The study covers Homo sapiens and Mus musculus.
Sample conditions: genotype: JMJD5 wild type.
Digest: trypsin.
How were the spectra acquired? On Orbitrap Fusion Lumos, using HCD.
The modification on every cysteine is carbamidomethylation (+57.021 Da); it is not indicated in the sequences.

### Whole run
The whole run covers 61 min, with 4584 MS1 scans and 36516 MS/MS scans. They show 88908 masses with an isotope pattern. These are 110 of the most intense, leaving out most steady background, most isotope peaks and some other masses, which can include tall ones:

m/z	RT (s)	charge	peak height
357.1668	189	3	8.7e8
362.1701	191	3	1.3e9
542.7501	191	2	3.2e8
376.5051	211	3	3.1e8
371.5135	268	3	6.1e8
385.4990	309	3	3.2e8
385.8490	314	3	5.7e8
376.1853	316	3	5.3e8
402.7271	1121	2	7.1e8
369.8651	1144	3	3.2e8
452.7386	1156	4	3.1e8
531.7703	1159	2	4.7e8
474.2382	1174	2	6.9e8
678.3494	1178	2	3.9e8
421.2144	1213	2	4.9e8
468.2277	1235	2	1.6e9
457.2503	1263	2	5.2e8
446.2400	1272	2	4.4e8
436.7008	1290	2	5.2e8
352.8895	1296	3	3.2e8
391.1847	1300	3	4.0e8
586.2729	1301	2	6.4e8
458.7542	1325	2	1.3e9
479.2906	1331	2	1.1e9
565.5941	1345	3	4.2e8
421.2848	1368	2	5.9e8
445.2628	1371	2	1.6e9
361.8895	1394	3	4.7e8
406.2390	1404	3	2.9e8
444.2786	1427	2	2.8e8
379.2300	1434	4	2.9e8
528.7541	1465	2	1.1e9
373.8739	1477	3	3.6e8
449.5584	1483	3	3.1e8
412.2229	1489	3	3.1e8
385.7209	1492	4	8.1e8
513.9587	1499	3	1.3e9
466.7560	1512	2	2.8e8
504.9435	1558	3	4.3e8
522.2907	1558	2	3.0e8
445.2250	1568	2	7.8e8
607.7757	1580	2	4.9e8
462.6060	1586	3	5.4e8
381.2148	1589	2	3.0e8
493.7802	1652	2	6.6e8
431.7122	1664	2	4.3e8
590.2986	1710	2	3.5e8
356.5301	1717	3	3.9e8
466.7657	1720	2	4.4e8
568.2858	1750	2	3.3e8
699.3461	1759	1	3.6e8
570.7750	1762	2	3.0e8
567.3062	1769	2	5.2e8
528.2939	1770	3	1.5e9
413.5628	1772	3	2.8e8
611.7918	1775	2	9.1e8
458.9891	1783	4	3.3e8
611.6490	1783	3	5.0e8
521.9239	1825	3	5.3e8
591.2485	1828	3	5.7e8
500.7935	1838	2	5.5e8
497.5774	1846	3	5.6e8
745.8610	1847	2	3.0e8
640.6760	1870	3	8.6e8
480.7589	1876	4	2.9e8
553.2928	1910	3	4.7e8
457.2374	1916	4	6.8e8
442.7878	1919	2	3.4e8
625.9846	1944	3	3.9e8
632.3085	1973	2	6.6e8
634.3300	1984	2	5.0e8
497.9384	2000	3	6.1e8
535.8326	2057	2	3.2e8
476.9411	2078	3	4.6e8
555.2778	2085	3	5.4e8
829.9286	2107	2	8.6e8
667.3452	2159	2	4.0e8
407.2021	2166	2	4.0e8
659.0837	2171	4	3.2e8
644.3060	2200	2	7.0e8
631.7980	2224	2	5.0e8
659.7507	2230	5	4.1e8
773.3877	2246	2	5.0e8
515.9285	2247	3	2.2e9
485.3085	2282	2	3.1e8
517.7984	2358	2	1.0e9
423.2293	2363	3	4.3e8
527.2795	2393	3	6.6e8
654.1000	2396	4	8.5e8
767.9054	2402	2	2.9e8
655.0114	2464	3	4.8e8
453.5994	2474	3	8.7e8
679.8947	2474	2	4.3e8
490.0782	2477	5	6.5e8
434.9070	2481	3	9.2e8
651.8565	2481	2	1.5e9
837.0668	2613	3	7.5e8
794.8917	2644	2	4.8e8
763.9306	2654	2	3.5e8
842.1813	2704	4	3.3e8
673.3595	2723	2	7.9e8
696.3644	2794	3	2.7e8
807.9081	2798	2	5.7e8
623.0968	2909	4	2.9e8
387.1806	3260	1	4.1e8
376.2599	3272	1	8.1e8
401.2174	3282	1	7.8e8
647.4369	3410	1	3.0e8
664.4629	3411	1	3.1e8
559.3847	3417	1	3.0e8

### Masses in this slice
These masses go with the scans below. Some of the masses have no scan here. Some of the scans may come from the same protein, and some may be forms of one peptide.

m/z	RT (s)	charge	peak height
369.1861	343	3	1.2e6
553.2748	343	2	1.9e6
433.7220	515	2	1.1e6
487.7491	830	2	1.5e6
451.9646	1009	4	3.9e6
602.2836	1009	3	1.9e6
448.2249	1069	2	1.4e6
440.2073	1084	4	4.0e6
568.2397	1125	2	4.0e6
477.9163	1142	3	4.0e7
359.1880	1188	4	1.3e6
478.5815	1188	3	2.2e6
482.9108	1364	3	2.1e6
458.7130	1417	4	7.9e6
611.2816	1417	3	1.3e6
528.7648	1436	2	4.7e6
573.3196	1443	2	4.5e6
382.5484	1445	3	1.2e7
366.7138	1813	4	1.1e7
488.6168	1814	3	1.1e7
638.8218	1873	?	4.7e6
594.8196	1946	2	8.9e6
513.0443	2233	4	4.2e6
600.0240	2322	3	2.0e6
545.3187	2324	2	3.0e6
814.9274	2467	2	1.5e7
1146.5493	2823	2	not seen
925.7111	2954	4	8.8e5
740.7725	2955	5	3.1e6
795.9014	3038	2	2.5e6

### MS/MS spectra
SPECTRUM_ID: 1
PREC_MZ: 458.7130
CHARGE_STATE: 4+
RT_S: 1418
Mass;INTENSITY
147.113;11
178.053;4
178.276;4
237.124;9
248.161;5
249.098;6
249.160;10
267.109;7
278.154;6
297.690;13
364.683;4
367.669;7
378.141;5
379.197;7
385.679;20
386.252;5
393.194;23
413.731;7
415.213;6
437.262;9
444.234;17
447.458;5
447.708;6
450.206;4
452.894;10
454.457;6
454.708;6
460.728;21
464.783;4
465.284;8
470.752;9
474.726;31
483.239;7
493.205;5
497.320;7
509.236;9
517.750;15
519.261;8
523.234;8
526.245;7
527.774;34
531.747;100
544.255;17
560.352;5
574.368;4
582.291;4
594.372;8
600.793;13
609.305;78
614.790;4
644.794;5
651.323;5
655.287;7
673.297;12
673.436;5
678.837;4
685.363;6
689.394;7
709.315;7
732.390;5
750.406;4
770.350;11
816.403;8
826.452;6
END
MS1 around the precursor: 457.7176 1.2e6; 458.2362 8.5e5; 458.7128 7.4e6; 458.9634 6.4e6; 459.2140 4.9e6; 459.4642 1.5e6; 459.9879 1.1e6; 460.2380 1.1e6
Possible identities:
#1 RDRWNGYNPEEHMK 99%
From: Pre-mRNA-splicing factor SLU7 (SLU7, O95391)
Peak annotations: y1 at 147.11, y2 at 278.15, b5 2+ at 364.68, y6 2+ at 385.68, b6 2+ at 393.19, y3 at 415.21, precursor-NH3 4+ at 454.46, precursor-NH3 4+ M+1 at 454.71, b7 2+ at 474.73, internal PEEH at 493.21, b8-NH3 2+ at 523.23, y4-H2O at 526.25, b8 2+ at 531.75, y4 at 544.26, b10 2+ at 644.79, y5-H2O at 655.29, y5 at 673.30, b11 2+ at 709.32, y6 at 770.35

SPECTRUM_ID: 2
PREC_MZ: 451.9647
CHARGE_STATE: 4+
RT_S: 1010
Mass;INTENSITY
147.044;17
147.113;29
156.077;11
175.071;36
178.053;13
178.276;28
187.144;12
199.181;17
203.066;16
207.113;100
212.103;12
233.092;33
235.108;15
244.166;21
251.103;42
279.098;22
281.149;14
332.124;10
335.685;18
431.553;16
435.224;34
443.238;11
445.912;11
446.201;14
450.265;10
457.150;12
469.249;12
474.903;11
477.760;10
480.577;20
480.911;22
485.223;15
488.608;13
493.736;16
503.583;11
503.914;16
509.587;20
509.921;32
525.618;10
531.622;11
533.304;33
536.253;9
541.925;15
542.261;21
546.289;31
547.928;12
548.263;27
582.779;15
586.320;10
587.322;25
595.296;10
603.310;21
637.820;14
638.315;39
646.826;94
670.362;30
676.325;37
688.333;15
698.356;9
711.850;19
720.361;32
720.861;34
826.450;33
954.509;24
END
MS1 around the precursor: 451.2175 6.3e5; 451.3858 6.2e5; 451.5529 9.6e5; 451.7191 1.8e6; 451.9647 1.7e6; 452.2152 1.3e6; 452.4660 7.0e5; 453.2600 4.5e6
Possible identities:
#1 YDSFSNHQGVHTREK 99%
From: Zinc finger protein 552 (ZNF552, Q9H707)
Peak annotations: y1 at 147.11, internal DS-CO at 175.07, internal DS at 203.07, internal SF-CO at 207.11, internal SF at 235.11, a2 at 251.10, b2 at 279.10, y5 2+ at 335.69, y11 3+ at 431.55, y8-NH3 2+ at 469.25, y8 2+ at 477.76, y12 3+ at 480.58, y12 3+ M+1 at 480.91, y13 3+ at 509.59, y13 3+ M+1 at 509.92, y4 at 533.30, y9 2+ at 546.29, y14 3+ at 547.93, y10 2+ at 603.31, y11-H2O 2+ at 637.82, y11-NH3 2+ at 638.32, y11 2+ at 646.83, y5 at 670.36, y12-NH3 2+ at 711.85, y12 2+ at 720.36, y12 2+ M+1 at 720.86, y7 at 826.45, y8 at 954.51

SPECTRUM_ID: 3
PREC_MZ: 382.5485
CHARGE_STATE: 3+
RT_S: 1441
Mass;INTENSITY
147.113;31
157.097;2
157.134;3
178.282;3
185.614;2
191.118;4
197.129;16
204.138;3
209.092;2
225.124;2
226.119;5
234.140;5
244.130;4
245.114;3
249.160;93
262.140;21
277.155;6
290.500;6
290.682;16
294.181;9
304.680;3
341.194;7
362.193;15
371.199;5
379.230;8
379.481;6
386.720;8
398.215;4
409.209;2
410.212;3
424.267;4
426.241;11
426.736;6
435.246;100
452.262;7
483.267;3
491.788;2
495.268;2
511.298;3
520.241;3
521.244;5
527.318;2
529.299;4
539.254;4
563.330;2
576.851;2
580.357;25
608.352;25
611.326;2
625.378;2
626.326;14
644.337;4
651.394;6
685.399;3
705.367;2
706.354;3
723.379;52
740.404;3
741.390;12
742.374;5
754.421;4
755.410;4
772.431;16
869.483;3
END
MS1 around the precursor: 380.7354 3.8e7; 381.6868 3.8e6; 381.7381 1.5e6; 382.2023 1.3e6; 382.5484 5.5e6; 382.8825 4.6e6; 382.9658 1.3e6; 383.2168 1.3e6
Possible identities:
#1 YIPSRGPLDK 99%
From: Large ribosomal subunit protein uL16 (RPL10, P27635)
Peak annotations: y1 at 147.11, y2-H2O at 244.13, y2-NH3 at 245.11, a2 at 249.16, y2 at 262.14, b2 at 277.16, y8 3+ at 290.50, internal PSR at 341.19, y7 2+ at 386.72, internal PSRG at 398.22, internal RGPL at 424.27, y8-H2O 2+ at 426.24, y8-NH3 2+ at 426.74, y8 2+ at 435.25, y9 2+ at 491.79, internal PSRGP at 495.27, y5 at 529.30, internal PSRGPL at 608.35, y6 at 685.40, y7-H2O at 754.42, y7-NH3 at 755.41, y7 at 772.43, y8 at 869.48

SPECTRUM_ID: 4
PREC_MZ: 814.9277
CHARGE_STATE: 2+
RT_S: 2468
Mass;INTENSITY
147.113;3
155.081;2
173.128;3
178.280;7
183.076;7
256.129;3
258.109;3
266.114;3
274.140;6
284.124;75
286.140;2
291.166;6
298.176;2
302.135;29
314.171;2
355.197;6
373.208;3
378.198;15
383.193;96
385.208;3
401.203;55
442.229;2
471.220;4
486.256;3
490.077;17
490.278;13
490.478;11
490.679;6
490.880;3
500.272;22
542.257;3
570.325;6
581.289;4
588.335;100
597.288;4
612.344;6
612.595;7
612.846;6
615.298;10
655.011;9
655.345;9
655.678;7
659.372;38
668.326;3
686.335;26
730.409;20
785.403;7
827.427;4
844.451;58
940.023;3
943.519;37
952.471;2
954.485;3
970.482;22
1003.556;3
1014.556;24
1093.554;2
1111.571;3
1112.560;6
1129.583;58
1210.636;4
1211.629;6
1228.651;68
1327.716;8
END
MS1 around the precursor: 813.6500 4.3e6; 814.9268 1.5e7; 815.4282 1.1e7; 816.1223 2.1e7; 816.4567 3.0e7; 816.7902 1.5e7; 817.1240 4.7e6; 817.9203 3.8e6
Possible identities:
#1 [Acetyl]-SATVVDAVNAAPLSGSK 99%
From: Pre-mRNA-splicing factor SLU7 (SLU7, O95391)
Peak annotations: y1 at 147.11, b2-H2O at 183.08, a3 at 274.14, b3-H2O at 284.12, internal VDA at 286.14, y3 at 291.17, internal PLS at 298.18, b3 at 302.14, internal VVD at 314.17, internal PLSG at 355.20, a4 at 373.21, y4 at 378.20, b4-H2O at 383.19, internal VVDA at 385.21, b4 at 401.20, internal PLSGS at 442.23, b5 at 500.27, y6-H2O at 570.33, y6 at 588.34, b6-H2O at 597.29, b6 at 615.30, y7 at 659.37, b7-H2O at 668.33, b7 at 686.34, y8 at 730.41, b8 at 785.40, y9-NH3 at 827.43, y9 at 844.45, y10 at 943.52, b10-H2O at 952.47, b10 at 970.48, y11 at 1014.56, y12-H2O at 1111.57, y12-NH3 at 1112.56, y12 at 1129.58, y13-H2O at 1210.64, y13-NH3 at 1211.63, y13 at 1228.65, y14 at 1327.72

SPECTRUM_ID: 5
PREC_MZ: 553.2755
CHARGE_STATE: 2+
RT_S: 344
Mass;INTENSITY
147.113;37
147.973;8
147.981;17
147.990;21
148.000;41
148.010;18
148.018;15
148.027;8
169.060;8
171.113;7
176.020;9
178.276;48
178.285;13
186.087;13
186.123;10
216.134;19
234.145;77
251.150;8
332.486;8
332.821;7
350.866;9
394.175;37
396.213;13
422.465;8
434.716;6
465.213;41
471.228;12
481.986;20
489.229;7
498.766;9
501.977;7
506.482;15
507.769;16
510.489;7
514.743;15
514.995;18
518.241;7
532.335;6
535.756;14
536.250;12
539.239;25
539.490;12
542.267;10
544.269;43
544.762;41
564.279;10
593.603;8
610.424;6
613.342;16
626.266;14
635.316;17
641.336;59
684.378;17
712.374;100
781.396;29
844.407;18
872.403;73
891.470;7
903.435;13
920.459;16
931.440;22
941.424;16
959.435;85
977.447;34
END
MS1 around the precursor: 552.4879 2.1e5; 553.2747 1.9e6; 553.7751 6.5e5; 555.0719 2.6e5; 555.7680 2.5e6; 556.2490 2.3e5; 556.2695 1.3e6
Possible identities:
#1 GQERAVACSK 99%
From: Pre-mRNA-splicing factor SLU7 (SLU7, O95391)
Peak annotations: y1 at 147.11, b2-NH3 at 169.06, internal AV at 171.11, b2 at 186.09, y2-H2O at 216.13, y2 at 234.15, y3 at 394.18, y7 2+ at 396.21, y4 at 465.21, b4 at 471.23, b5 at 542.27, precursor-H2O 2+ at 544.27, precursor-NH3 2+ at 544.76, y5 at 564.28, a6 at 613.34, y6 at 635.32, b6 at 641.34, a7 at 684.38, b7 at 712.37, a8 at 844.41, b8 at 872.40, y8-NH3 at 903.44, y8 at 920.46, a9 at 931.44, b9-H2O at 941.42, b9 at 959.44

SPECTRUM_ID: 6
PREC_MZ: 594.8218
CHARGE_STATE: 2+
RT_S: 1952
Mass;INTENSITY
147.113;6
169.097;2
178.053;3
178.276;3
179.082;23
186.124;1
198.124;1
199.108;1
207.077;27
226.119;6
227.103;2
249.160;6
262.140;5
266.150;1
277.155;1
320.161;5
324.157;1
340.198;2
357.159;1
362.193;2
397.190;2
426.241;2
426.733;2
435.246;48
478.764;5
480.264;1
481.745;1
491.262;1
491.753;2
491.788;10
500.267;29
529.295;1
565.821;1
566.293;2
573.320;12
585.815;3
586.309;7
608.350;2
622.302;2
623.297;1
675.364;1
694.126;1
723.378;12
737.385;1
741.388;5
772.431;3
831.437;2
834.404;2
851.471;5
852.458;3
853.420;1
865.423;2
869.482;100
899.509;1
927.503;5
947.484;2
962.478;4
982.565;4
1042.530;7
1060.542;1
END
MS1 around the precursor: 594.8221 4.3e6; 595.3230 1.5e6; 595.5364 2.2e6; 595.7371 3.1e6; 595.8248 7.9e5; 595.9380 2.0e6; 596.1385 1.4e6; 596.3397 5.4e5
Against scan 3, the neutral mass is about 43.01 Da heavier. The peaks in common include scan 3's y1, y2, y5, y7, y8, y8 2+ and y9 2+. Shifted by that mass: scan 3's b2 to 320.16.
Possible identities:
#1 [Carbamyl]-YIPSRGPLDK 85%
#2 something unlisted 15%
From: Large ribosomal subunit protein uL16 (RPL10, P27635)
Peak annotations: y1 at 147.11, a1 at 179.08, b1 at 207.08, y2 at 262.14, b2 at 320.16, y8-H2O 2+ at 426.24, y8-NH3 2+ at 426.73, y8 2+ at 435.25, y9 2+ at 491.79, y5 at 529.30, precursor-H2O 2+ at 585.82, precursor-NH3 2+ at 586.31, internal PSRGPL at 608.35, y7 at 772.43, y8-H2O at 851.47, y8-NH3 at 852.46, y8 at 869.48, a8 at 899.51, b8 at 927.50, y9 at 982.57, b9 at 1042.53

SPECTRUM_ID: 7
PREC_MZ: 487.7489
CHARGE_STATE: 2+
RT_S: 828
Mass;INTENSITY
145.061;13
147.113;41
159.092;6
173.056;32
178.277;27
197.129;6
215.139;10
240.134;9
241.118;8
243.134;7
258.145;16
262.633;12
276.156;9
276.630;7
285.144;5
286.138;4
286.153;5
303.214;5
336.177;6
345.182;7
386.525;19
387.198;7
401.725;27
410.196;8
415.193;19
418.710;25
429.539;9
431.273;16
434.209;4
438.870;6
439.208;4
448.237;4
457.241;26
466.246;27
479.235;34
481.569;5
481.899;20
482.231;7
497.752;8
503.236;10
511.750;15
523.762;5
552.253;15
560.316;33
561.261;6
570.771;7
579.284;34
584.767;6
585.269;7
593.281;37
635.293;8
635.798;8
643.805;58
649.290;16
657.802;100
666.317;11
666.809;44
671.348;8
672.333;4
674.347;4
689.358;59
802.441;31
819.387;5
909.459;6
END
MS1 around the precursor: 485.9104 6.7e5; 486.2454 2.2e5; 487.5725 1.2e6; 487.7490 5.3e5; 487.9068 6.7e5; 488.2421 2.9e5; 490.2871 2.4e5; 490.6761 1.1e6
Possible identities:
#1 [Carbamyl]-ELEEQRK 90%
From: Pre-mRNA-splicing factor SLU7 (SLU7, O95391) (or a close relative)
Peak annotations: a1 at 145.06, y1 at 147.11, b1 at 173.06, a2 at 258.15, b2 at 286.14, y2 at 303.21, y5-H2O 2+ at 336.18, y5 2+ at 345.18, y6 2+ at 401.73, y3 at 431.27, precursor-NH3 2+ at 479.24, y4 at 560.32, y5-H2O at 671.35, y5-NH3 at 672.33, y5 at 689.36, y6 at 802.44

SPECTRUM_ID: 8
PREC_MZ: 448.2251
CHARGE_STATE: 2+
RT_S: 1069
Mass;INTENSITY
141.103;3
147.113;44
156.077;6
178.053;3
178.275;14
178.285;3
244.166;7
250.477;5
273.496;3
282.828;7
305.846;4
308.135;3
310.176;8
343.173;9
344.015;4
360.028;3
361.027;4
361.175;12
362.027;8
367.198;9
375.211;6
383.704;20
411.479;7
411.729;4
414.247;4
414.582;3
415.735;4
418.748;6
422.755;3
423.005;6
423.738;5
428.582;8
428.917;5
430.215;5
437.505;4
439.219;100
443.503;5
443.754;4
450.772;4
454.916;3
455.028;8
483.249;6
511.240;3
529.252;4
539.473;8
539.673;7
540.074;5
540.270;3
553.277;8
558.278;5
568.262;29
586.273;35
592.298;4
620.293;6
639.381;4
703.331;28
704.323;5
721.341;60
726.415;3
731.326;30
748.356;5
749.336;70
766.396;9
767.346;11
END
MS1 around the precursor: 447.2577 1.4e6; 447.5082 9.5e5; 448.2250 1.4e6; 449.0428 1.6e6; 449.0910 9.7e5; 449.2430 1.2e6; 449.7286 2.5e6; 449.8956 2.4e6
Possible identities:
#1 EGRWGYK 98%
From: Pre-mRNA-splicing factor SLU7 (SLU7, O95391)
Peak annotations: y1 at 147.11, y2 at 310.18, b3 at 343.17, y3 at 367.20, y6 2+ at 383.70, precursor-H2O 2+ at 439.22, b4-H2O at 511.24, b4 at 529.25, y4 at 553.28, a5 at 558.28, b5-H2O at 568.26, b5 at 586.27, a6 at 721.34, b6-H2O at 731.33, b6 at 749.34, y6 at 766.40

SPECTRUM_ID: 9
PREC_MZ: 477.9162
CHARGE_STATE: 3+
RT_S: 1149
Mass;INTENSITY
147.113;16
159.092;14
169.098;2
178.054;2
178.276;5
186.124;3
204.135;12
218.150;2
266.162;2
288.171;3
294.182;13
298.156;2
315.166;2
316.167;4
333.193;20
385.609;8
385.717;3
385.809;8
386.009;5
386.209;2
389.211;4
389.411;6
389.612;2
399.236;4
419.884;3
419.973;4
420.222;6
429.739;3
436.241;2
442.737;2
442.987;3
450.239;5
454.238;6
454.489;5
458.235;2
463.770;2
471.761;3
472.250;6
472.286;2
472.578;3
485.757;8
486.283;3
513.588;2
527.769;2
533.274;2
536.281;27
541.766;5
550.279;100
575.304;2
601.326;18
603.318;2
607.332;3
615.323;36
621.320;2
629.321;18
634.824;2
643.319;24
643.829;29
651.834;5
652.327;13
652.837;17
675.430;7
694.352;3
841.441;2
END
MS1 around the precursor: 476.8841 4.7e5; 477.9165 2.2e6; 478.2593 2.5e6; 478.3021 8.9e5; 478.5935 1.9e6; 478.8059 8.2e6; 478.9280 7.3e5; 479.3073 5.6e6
Possible identities:
#1 RLESQREAEWK 99%
From: DDRGK domain-containing protein 1 (DDRGK1, Q96HY6)
Peak annotations: y1 at 147.11, imm W at 159.09, y2-NH3 at 316.17, y2 at 333.19, b6 2+ at 385.72, b3 at 399.24, b7 2+ at 450.24, b8 2+ at 485.76, y4 at 533.27, b9-NH3 2+ at 541.77, b9 2+ at 550.28, y10-H2O 2+ at 629.32, b10 2+ at 643.32

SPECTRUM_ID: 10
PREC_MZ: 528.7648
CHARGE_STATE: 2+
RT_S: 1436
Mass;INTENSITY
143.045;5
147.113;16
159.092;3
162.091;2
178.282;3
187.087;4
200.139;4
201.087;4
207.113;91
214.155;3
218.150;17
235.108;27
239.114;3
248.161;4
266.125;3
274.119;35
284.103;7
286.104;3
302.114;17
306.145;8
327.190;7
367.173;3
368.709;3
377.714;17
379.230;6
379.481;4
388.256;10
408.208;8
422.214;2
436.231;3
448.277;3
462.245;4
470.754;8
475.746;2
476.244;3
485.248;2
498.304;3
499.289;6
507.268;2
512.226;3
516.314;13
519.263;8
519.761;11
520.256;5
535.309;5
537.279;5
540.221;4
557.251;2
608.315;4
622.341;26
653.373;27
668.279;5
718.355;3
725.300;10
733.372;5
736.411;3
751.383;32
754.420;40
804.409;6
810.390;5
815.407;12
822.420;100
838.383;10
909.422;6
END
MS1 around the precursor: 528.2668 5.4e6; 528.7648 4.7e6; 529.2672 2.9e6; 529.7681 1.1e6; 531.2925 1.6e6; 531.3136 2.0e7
Possible identities:
#1 SFAESSSLTK 99%
From: Zinc finger protein 552 (ZNF552, Q9H707) (or a close relative)
Peak annotations: y1 at 147.11, internal AE at 201.09, a2 at 207.11, b2 at 235.11, y2 at 248.16, b3 at 306.15, y4 at 448.28, y9-H2O 2+ at 476.24, y9 2+ at 485.25, precursor-H2O 2+ at 519.76, precursor-NH3 2+ at 520.26, y5 at 535.31, y6 at 622.34, y7-H2O at 733.37, y7 at 751.38, y8-H2O at 804.41, y8 at 822.42
Further peaks fit a co-eluting peptide: DWTHQGIAK [z=2] - y2 at 218.15, b2 at 302.11, y4 at 388.26, y5 at 516.31, b4 at 540.22, y6 at 653.37, b5 at 668.28, b6 at 725.30, y7 at 754.42, b7 at 838.38, b8 at 909.42

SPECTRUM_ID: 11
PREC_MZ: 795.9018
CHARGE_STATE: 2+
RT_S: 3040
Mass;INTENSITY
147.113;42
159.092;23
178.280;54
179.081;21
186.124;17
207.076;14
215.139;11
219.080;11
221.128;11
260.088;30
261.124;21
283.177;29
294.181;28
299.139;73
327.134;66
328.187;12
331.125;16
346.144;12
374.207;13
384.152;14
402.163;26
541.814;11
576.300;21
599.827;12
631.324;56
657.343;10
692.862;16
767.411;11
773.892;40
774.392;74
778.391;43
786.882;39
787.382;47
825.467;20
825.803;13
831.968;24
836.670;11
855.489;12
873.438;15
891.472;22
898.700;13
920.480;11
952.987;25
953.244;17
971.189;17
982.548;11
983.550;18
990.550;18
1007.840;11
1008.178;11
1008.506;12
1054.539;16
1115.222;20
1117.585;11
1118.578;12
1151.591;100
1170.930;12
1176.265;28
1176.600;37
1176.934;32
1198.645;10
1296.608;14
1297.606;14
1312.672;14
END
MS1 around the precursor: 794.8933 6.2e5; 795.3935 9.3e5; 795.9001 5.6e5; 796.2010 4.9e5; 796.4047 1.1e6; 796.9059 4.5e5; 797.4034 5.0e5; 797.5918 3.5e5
Possible identities:
#1 YYLPYIFPNICK 99%
From: Ral GTPase-activating protein subunit alpha-1 (RALGAPA1, Q6GYQ0)
Peak annotations: y1 at 147.11, a2 at 299.14, b2 at 327.13, internal YLP at 374.21, y9 2+ at 576.30, y5 at 631.32, y6 at 778.39, y7 at 891.47, y8 at 1054.54, y9 at 1151.59

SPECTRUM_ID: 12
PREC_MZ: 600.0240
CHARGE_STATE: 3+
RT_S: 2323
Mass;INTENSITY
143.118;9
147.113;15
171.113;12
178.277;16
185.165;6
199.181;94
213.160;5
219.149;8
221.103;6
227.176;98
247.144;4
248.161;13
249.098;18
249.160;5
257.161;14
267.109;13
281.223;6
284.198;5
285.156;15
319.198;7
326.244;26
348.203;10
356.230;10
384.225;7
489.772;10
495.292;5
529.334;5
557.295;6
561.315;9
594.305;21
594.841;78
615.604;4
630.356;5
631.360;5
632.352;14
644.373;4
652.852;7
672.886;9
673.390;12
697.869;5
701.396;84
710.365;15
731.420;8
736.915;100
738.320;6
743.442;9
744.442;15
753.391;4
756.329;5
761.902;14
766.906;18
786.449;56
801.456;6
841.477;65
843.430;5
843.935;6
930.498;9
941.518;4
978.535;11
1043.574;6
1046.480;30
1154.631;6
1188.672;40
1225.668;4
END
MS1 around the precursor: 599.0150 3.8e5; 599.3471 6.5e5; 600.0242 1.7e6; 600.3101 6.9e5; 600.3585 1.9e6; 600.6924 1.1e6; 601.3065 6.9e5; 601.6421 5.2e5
Possible identities:
#1 LLVAGGVPLHPQSPLATK 99%
From: Histone deacetylase 9 (HDAC9, Q9UKV0)
Peak annotations: internal VA-CO at 143.12, y1 at 147.11, internal VA at 171.11, internal LV-CO at 185.17, a2 at 199.18, internal LV at 213.16, b2 at 227.18, y2 at 248.16, internal LVA at 284.20, internal VAGG at 285.16, y3 at 319.20, b3 at 326.24, internal PLH at 348.20, y9 2+ at 489.77, y5 at 529.33, y11 2+ at 594.84, y12 2+ at 644.37, y13 2+ at 672.89, y13 2+ M+1 at 673.39, y14 2+ at 701.40, y15 2+ at 736.92, y16 2+ at 786.45, y8 at 841.48, y9 at 978.54, y11 at 1188.67

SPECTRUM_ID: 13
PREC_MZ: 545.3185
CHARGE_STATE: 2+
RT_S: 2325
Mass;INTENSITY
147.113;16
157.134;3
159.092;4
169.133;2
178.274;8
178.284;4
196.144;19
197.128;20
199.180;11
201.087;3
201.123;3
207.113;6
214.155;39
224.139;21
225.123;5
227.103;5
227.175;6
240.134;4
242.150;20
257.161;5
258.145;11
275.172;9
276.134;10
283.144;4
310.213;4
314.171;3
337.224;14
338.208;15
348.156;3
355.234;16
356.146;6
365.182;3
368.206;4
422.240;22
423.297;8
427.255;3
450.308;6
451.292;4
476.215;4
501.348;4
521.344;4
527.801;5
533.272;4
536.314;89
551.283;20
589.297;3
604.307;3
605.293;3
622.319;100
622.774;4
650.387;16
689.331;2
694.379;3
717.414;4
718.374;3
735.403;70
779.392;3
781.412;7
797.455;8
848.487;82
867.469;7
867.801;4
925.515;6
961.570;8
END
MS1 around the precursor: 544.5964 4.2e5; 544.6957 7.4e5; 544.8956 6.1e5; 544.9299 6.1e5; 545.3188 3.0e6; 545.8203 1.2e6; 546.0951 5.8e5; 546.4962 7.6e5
Possible identities:
#1 QLLIAEFQK 99%
From: Histone deacetylase 9 (HDAC9, Q9UKV0)
Peak annotations: y1 at 147.11, internal LL-CO at 199.18, internal AE at 201.09, a2 at 214.16, b2-H2O at 224.14, b2-NH3 at 225.12, internal LL at 227.18, b2 at 242.15, y2-H2O at 257.16, y2-NH3 at 258.15, y2 at 275.17, internal FQ at 276.13, internal IAE at 314.17, b3-H2O at 337.22, b3-NH3 at 338.21, internal AEF at 348.16, b3 at 355.23, y6 2+ at 368.21, y3 at 422.24, internal LIAE at 427.26, b4-H2O at 450.31, b4-NH3 at 451.29, internal AEFQ at 476.22, b5-H2O at 521.34, y4-H2O at 533.27, precursor-H2O 2+ at 536.31, y4 at 551.28, y5-H2O at 604.31, y5-NH3 at 605.29, y5 at 622.32, b6-H2O at 650.39, y6-NH3 at 718.37, y6 at 735.40, b7-H2O at 797.46, y7 at 848.49, b8-H2O at 925.52, y8 at 961.57

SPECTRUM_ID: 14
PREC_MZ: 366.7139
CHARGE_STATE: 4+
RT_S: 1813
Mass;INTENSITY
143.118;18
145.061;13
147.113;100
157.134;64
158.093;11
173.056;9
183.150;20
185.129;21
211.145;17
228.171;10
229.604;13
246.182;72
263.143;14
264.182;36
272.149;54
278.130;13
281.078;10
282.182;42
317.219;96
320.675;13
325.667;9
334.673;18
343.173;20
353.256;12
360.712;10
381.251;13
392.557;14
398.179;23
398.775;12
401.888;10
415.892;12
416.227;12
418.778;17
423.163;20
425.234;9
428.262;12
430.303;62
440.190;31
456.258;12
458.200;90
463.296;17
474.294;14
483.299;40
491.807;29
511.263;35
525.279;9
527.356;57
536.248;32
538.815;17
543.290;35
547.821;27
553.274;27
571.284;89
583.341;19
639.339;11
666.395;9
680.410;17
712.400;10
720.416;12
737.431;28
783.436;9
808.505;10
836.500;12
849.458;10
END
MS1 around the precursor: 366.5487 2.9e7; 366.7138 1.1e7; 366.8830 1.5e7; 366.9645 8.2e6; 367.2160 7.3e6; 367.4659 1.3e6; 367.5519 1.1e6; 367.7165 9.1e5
Possible identities:
#1 ALNAEEARLLHVK 99%
From: Pre-mRNA-splicing factor SLU7 (SLU7, O95391)
Peak annotations: y1 at 147.11, a2 at 157.13, b2 at 185.13, y2-H2O at 228.17, y2 at 246.18, y7 2+ at 418.78, y8-H2O 2+ at 474.29, y8 2+ at 483.30, y9-H2O 2+ at 538.82, y9 2+ at 547.82, y10 2+ at 583.34
Further peaks fit a co-eluting peptide: DGERLPLAVK [z=3] - b2 at 173.06, y3 at 317.22, y4 at 430.30, b4 at 458.20, y5 at 527.36, b5 at 571.28

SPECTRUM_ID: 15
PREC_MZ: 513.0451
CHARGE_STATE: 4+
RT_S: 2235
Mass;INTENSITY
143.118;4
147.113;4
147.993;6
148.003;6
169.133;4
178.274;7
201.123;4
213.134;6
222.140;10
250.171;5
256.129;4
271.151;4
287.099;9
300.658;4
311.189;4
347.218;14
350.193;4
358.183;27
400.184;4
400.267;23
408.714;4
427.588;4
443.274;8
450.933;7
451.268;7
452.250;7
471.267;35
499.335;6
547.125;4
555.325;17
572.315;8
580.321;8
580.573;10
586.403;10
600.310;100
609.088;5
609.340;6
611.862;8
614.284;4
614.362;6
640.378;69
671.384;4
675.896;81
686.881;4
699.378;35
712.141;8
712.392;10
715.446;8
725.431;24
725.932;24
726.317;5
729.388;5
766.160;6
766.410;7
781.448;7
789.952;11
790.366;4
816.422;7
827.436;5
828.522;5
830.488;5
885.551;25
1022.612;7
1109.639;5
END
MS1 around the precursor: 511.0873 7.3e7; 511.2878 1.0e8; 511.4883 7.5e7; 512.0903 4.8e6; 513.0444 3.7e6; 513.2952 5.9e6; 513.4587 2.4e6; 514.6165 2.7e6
Possible identities:
#1 RNSIEVAGLSHGLEGLRLK 99%
From: Tyrosine-protein phosphatase non-receptor type 21 (PTPN21, Q16825)
Peak annotations: y1 at 147.11, internal SI at 201.12, b2 at 271.15, b5 2+ at 300.66, b6 2+ at 350.19, b3 at 358.18, a4 at 443.27, y13 3+ at 450.93, y13 3+ M+1 at 451.27, b4 at 471.27, y10 2+ at 555.33, a5 at 572.32, y5 at 586.40, b5 at 600.31, y11 2+ at 611.86, y12 2+ at 640.38, a6 at 671.38, y13 2+ at 675.90, b6 at 699.38, y6 at 715.45, y14 2+ at 725.43, y14 2+ M+1 at 725.93, y15 2+ at 789.95, b8 at 827.44, y7 at 828.52, y8 at 885.55, y9 at 1022.61, y10 at 1109.64

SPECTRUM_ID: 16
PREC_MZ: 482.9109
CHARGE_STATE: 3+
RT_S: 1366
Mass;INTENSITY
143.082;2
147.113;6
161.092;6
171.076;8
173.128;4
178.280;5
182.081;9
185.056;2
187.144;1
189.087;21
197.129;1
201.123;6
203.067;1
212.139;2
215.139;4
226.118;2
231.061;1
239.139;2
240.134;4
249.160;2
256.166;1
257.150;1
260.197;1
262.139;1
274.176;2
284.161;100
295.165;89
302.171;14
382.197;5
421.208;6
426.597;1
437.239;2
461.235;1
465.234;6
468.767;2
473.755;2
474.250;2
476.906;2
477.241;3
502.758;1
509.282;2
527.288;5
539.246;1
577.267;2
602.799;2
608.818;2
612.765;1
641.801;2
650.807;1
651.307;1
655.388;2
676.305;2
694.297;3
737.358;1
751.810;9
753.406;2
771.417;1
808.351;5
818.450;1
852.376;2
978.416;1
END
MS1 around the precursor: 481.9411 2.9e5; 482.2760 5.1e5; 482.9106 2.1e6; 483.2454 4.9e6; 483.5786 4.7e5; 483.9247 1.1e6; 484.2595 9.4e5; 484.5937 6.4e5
Possible identities:
#1 EIQRIMHNYDK 90%
From: Phosphatidylinositol 3-kinase regulatory subunit alpha (PIK3R1, P27986)
Peak annotations: y1 at 147.11, a2 at 215.14, y2 at 262.14, precursor-H2O 3+ at 476.91, precursor-H2O 3+ M+1 at 477.24, b8-H2O 2+ at 502.76, b4-H2O at 509.28, b4 at 527.29, y4 at 539.25, y9 2+ at 602.80, b10-H2O 2+ at 641.80, b10 2+ at 650.81, b10 2+ M+1 at 651.31, y5 at 676.31, b6-H2O at 753.41, b6 at 771.42

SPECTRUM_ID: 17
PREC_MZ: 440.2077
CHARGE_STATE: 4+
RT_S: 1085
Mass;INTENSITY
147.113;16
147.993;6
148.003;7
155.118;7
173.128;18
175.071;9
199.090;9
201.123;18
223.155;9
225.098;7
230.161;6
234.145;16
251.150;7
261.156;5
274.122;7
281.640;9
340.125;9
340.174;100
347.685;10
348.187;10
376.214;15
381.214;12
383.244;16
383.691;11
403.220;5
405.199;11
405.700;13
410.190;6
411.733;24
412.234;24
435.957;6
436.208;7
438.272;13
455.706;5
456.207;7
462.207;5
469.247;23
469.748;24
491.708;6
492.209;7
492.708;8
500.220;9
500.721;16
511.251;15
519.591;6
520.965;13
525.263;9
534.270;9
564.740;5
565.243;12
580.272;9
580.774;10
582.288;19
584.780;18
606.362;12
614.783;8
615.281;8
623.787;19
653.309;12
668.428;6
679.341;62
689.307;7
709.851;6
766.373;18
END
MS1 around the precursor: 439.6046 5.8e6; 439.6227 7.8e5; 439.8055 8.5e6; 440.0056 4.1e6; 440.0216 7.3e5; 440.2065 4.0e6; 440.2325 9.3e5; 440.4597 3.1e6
Possible identities:
#1 DSHIHGQRNNSMFSK 99%
From: Isoform 7 of Breast cancer type 1 susceptibility protein (BRCA1, P38398-7)
Peak annotations: y1 at 147.11, a2 at 175.07, y2 at 234.15, b3 at 340.13, y3 at 381.21, b10 2+ at 580.27, b10 2+ M+1 at 580.77, y10 2+ at 584.78, b11-H2O 2+ at 614.78, b11-H2O 2+ M+1 at 615.28, b11 2+ at 623.79, y11 2+ at 653.31, b12 2+ at 689.31, y12 2+ at 709.85

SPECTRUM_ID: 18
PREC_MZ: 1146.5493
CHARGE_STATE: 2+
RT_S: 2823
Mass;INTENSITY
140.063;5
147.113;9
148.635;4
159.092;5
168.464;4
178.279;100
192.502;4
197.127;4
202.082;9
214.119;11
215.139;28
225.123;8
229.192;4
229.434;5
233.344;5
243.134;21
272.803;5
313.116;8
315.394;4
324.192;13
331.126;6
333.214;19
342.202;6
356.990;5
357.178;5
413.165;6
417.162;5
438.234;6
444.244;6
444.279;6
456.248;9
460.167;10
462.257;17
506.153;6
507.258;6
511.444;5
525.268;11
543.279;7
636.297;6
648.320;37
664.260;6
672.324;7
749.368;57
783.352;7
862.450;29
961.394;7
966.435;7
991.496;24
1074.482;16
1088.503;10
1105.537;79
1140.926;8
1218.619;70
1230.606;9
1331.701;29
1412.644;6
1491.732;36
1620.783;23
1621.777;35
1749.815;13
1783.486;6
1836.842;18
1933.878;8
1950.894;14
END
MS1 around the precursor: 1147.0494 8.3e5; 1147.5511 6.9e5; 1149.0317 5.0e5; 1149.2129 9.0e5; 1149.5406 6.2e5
Possible identities:
#1 EIVNSEECIINEITGEESVK 99%
From: Pre-mRNA-splicing factor SLU7 (SLU7, O95391)
Peak annotations: y1 at 147.11, internal NS at 202.08, internal VN at 214.12, a2 at 215.14, b2-H2O at 225.12, b2 at 243.13, internal NSE-H2O at 313.12, b3-H2O at 324.19, internal NSE at 331.13, y3 at 333.21, b3 at 342.20, internal INE at 357.18, internal TGEE at 417.16, b4-H2O at 438.23, y4-H2O at 444.24, b4 at 456.25, internal NSEE at 460.17, y4 at 462.26, internal SEEC at 506.15, b5-H2O at 525.27, b5 at 543.28, y6 at 648.32, b6 at 672.32, y7 at 749.37, b7-H2O at 783.35, y8 at 862.45, b8 at 961.39, y9 at 991.50, b9 at 1074.48, y10-NH3 at 1088.50, y10 at 1105.54, y11 at 1218.62, y12 at 1331.70, b12-H2O at 1412.64, y13 at 1491.73, y14 at 1620.78, y14 M+1 at 1621.78, y15 at 1749.82, y16 at 1836.84, y17-NH3 at 1933.88, y17 at 1950.89

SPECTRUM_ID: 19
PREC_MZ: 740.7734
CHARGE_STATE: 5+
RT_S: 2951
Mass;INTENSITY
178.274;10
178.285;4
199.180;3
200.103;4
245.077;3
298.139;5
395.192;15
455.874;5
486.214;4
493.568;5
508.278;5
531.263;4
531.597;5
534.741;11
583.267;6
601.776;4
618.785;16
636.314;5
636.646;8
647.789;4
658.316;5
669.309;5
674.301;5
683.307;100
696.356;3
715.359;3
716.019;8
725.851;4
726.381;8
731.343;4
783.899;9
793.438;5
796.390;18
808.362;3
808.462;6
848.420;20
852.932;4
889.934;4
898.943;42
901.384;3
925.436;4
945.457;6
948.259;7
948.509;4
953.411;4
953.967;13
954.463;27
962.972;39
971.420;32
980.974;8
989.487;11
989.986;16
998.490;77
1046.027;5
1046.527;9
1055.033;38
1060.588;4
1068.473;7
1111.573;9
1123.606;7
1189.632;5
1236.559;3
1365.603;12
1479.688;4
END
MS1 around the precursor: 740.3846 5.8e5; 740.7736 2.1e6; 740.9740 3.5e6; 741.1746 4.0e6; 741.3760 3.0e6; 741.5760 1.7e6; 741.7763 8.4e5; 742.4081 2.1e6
Possible identities:
#1 YGGQEHLDAPPAELLLAQTEDYVEYSRHGTVIK 90%
From: Pre-mRNA-splicing factor SLU7 (SLU7, O95391)
Peak annotations: internal AQ at 200.10, internal ED at 245.08, internal PAE at 298.14, internal PPAE at 395.19, b9 2+ at 486.21, internal PPAEL at 508.28, b10 2+ at 534.74, b11 2+ at 583.27, b12 2+ at 618.79, b13-H2O 2+ at 674.30, b13 2+ at 683.31, y12 2+ at 726.38, y13 2+ at 783.90, b15 2+ at 796.39, y14 2+ at 848.42, b16 2+ at 852.93, y15-H2O 2+ at 889.93, y15 2+ at 898.94, b9-H2O at 953.41, y16-H2O 2+ at 953.97, y16-NH3 2+ at 954.46, y16 2+ at 962.97, b9 at 971.42, y17-H2O 2+ at 989.49, y17-NH3 2+ at 989.99, y17 2+ at 998.49, y18-H2O 2+ at 1046.03, y18-NH3 2+ at 1046.53, y18 2+ at 1055.03, y9 at 1060.59, b10 at 1068.47, y19 2+ at 1111.57, y10 at 1189.63, b12 at 1236.56, b13 at 1365.60

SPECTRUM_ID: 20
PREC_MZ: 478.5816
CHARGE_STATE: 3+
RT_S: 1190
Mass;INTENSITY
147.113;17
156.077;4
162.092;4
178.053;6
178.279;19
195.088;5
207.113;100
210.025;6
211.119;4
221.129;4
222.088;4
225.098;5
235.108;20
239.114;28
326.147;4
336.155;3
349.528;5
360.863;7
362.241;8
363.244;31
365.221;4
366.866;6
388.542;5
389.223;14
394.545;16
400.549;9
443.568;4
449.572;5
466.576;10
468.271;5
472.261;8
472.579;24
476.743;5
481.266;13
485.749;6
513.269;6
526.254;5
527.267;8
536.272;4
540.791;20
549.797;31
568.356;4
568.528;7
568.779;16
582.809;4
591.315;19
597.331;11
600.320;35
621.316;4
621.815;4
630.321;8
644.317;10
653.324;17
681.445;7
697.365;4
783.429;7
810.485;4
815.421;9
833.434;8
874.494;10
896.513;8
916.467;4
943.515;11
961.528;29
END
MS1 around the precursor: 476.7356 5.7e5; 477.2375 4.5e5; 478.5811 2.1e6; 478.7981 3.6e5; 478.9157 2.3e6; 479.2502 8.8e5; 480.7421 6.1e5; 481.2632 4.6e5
Possible identities:
#1 SFTHSSTFRVHK 99%
From: Zinc finger protein 552 (ZNF552, Q9H707)
Peak annotations: y1 at 147.11, a2 at 207.11, internal TH-CO at 211.12, internal HS at 225.10, b2 at 235.11, internal TH at 239.11, internal THS at 326.15, b3 at 336.16, y9 3+ at 366.87, y10 3+ at 400.55, y11 3+ at 449.57, y8-H2O 2+ at 472.26, precursor-H2O 3+ at 472.58, y8 2+ at 481.27, b9 2+ at 526.25, y9-H2O 2+ at 540.79, y9 2+ at 549.80, y10-H2O 2+ at 591.32, y10 2+ at 600.32, b11 2+ at 644.32, y7 at 874.49, y8-H2O at 943.52, y8 at 961.53

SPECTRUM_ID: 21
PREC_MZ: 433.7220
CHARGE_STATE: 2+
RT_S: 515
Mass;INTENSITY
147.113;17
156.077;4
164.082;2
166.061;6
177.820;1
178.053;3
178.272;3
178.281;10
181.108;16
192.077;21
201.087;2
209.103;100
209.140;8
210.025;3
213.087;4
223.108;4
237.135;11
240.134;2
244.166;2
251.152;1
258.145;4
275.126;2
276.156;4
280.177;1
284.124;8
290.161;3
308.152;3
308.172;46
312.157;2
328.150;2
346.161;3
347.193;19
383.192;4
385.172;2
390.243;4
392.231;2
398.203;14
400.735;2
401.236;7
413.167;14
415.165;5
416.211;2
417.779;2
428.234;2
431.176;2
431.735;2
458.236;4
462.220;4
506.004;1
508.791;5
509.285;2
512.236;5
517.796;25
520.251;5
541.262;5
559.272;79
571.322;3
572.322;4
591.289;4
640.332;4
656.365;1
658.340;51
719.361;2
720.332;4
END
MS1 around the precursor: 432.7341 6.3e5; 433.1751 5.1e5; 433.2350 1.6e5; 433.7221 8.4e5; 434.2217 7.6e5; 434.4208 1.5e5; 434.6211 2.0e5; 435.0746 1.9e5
Possible identities:
#1 AHVPDAEK 99%
From: Tyrosine-protein phosphatase non-receptor type 21 (PTPN21, Q16825)
Peak annotations: y1 at 147.11, a2 at 181.11, internal AE at 201.09, b2 at 209.10, internal HV-CO at 209.14, internal PD at 213.09, internal HV at 237.14, y2-H2O at 258.15, y2 at 276.16, a3 at 280.18, internal PDA at 284.12, b3-H2O at 290.16, b3 at 308.17, internal VPD at 312.16, y3 at 347.19, internal VPDA at 383.19, y7 2+ at 398.20, internal PDAE at 413.17, y4 at 462.22, b5 at 520.25, y5-H2O at 541.26, y5 at 559.27, b6 at 591.29, y6-H2O at 640.33, y6 at 658.34, b7 at 720.33

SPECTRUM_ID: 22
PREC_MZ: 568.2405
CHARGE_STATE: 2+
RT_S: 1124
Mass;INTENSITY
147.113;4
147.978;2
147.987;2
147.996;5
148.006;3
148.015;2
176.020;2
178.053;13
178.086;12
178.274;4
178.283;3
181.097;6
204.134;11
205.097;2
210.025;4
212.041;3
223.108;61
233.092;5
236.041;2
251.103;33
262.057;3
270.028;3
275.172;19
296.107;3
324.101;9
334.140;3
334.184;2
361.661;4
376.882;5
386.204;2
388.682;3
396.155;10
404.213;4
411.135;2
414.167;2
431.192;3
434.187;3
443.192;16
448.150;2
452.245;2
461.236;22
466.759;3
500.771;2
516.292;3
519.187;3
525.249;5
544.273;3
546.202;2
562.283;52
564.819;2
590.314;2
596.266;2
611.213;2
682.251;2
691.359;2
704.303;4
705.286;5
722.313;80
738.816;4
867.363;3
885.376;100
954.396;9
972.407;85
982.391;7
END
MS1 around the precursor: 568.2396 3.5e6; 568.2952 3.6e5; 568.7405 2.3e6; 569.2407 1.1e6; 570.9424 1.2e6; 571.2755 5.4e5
Possible identities:
#1 YSYCTGEAGK 99%
From: Pre-mRNA-splicing factor SLU7 (SLU7, O95391)
Peak annotations: y1 at 147.11, y2 at 204.13, a2 at 223.11, b2-H2O at 233.09, b2 at 251.10, y3 at 275.17, internal YC-CO at 296.11, internal YC at 324.10, y7 2+ at 361.66, y4-H2O at 386.20, b3-H2O at 396.16, y4 at 404.21, internal SYC at 411.14, b3 at 414.17, y8-H2O 2+ at 434.19, y8 2+ at 443.19, internal CTGE at 448.15, y5 at 461.24, y6-H2O at 544.27, y6 at 562.28, y7-H2O at 704.30, y7-NH3 at 705.29, y7 at 722.31, y8-H2O at 867.36, y8 at 885.38, y9-H2O at 954.40, y9 at 972.41

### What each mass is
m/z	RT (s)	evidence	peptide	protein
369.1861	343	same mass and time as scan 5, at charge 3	GQERAVACSK	SLU7
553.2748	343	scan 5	GQERAVACSK	SLU7
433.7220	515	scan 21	AHVPDAEK	PTPN21
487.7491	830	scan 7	[Carbamyl]-ELEEQRK	SLU7 (or a close relative)
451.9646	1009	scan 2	YDSFSNHQGVHTREK	ZNF552
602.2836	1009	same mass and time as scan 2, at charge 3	YDSFSNHQGVHTREK	ZNF552
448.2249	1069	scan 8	EGRWGYK	SLU7
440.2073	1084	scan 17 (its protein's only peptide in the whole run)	DSHIHGQRNNSMFSK	BRCA1 (rests on one peptide)
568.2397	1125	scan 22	YSYCTGEAGK	SLU7
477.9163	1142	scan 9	RLESQREAEWK	DDRGK1
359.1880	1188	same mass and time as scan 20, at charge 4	SFTHSSTFRVHK	ZNF552
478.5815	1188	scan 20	SFTHSSTFRVHK	ZNF552
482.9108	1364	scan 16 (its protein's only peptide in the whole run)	EIQRIMHNYDK	PIK3R1 (rests on one peptide)
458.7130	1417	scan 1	RDRWNGYNPEEHMK	SLU7
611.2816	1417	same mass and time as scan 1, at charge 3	RDRWNGYNPEEHMK	SLU7
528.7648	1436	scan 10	SFAESSSLTK	ZNF552 (or a close relative)
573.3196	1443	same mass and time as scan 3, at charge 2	YIPSRGPLDK	RPL10
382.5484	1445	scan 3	YIPSRGPLDK	RPL10
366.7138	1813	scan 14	ALNAEEARLLHVK	SLU7
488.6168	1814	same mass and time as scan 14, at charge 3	ALNAEEARLLHVK	SLU7
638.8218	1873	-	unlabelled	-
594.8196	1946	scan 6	[Carbamyl]-YIPSRGPLDK	RPL10
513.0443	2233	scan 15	RNSIEVAGLSHGLEGLRLK	PTPN21
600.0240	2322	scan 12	LLVAGGVPLHPQSPLATK	HDAC9
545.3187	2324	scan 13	QLLIAEFQK	HDAC9
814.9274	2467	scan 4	[Acetyl]-SATVVDAVNAAPLSGSK	SLU7
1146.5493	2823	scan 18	EIVNSEECIINEITGEESVK	SLU7
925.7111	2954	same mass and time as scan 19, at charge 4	YGGQEHLDAPPAELLLAQTEDYVEYSRHGTVIK	SLU7
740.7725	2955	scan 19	YGGQEHLDAPPAELLLAQTEDYVEYSRHGTVIK	SLU7
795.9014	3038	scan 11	YYLPYIFPNICK	RALGAPA1

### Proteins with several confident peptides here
- Scans 1, 4, 5, 7, 8, 14, 18, 19 and 22: 9 peptides of Pre-mRNA-splicing factor SLU7 (SLU7, O95391). These scans cover residues 2-18, 38-44, 167-180, 376-418, 438-444, 452-481 and 528-540 of its 586 residues. 1 of the peptides could also come from a close relative.
- Scans 2, 10 and 20: 3 peptides of Zinc finger protein 552 (ZNF552, Q9H707). These scans cover residues 252-266, 332-343 and 360-369 of its 407 residues. 1 of the peptides could also come from a close relative.
- Scans 12 and 13: 2 peptides of Histone deacetylase 9 (HDAC9, Q9UKV0). These scans cover residues 62-70 and 410-427 of its 1011 residues.
- Scans 15 and 21: 2 peptides of Tyrosine-protein phosphatase non-receptor type 21 (PTPN21, Q16825). These scans cover residues 635-653 and 762-769 of its 1174 residues.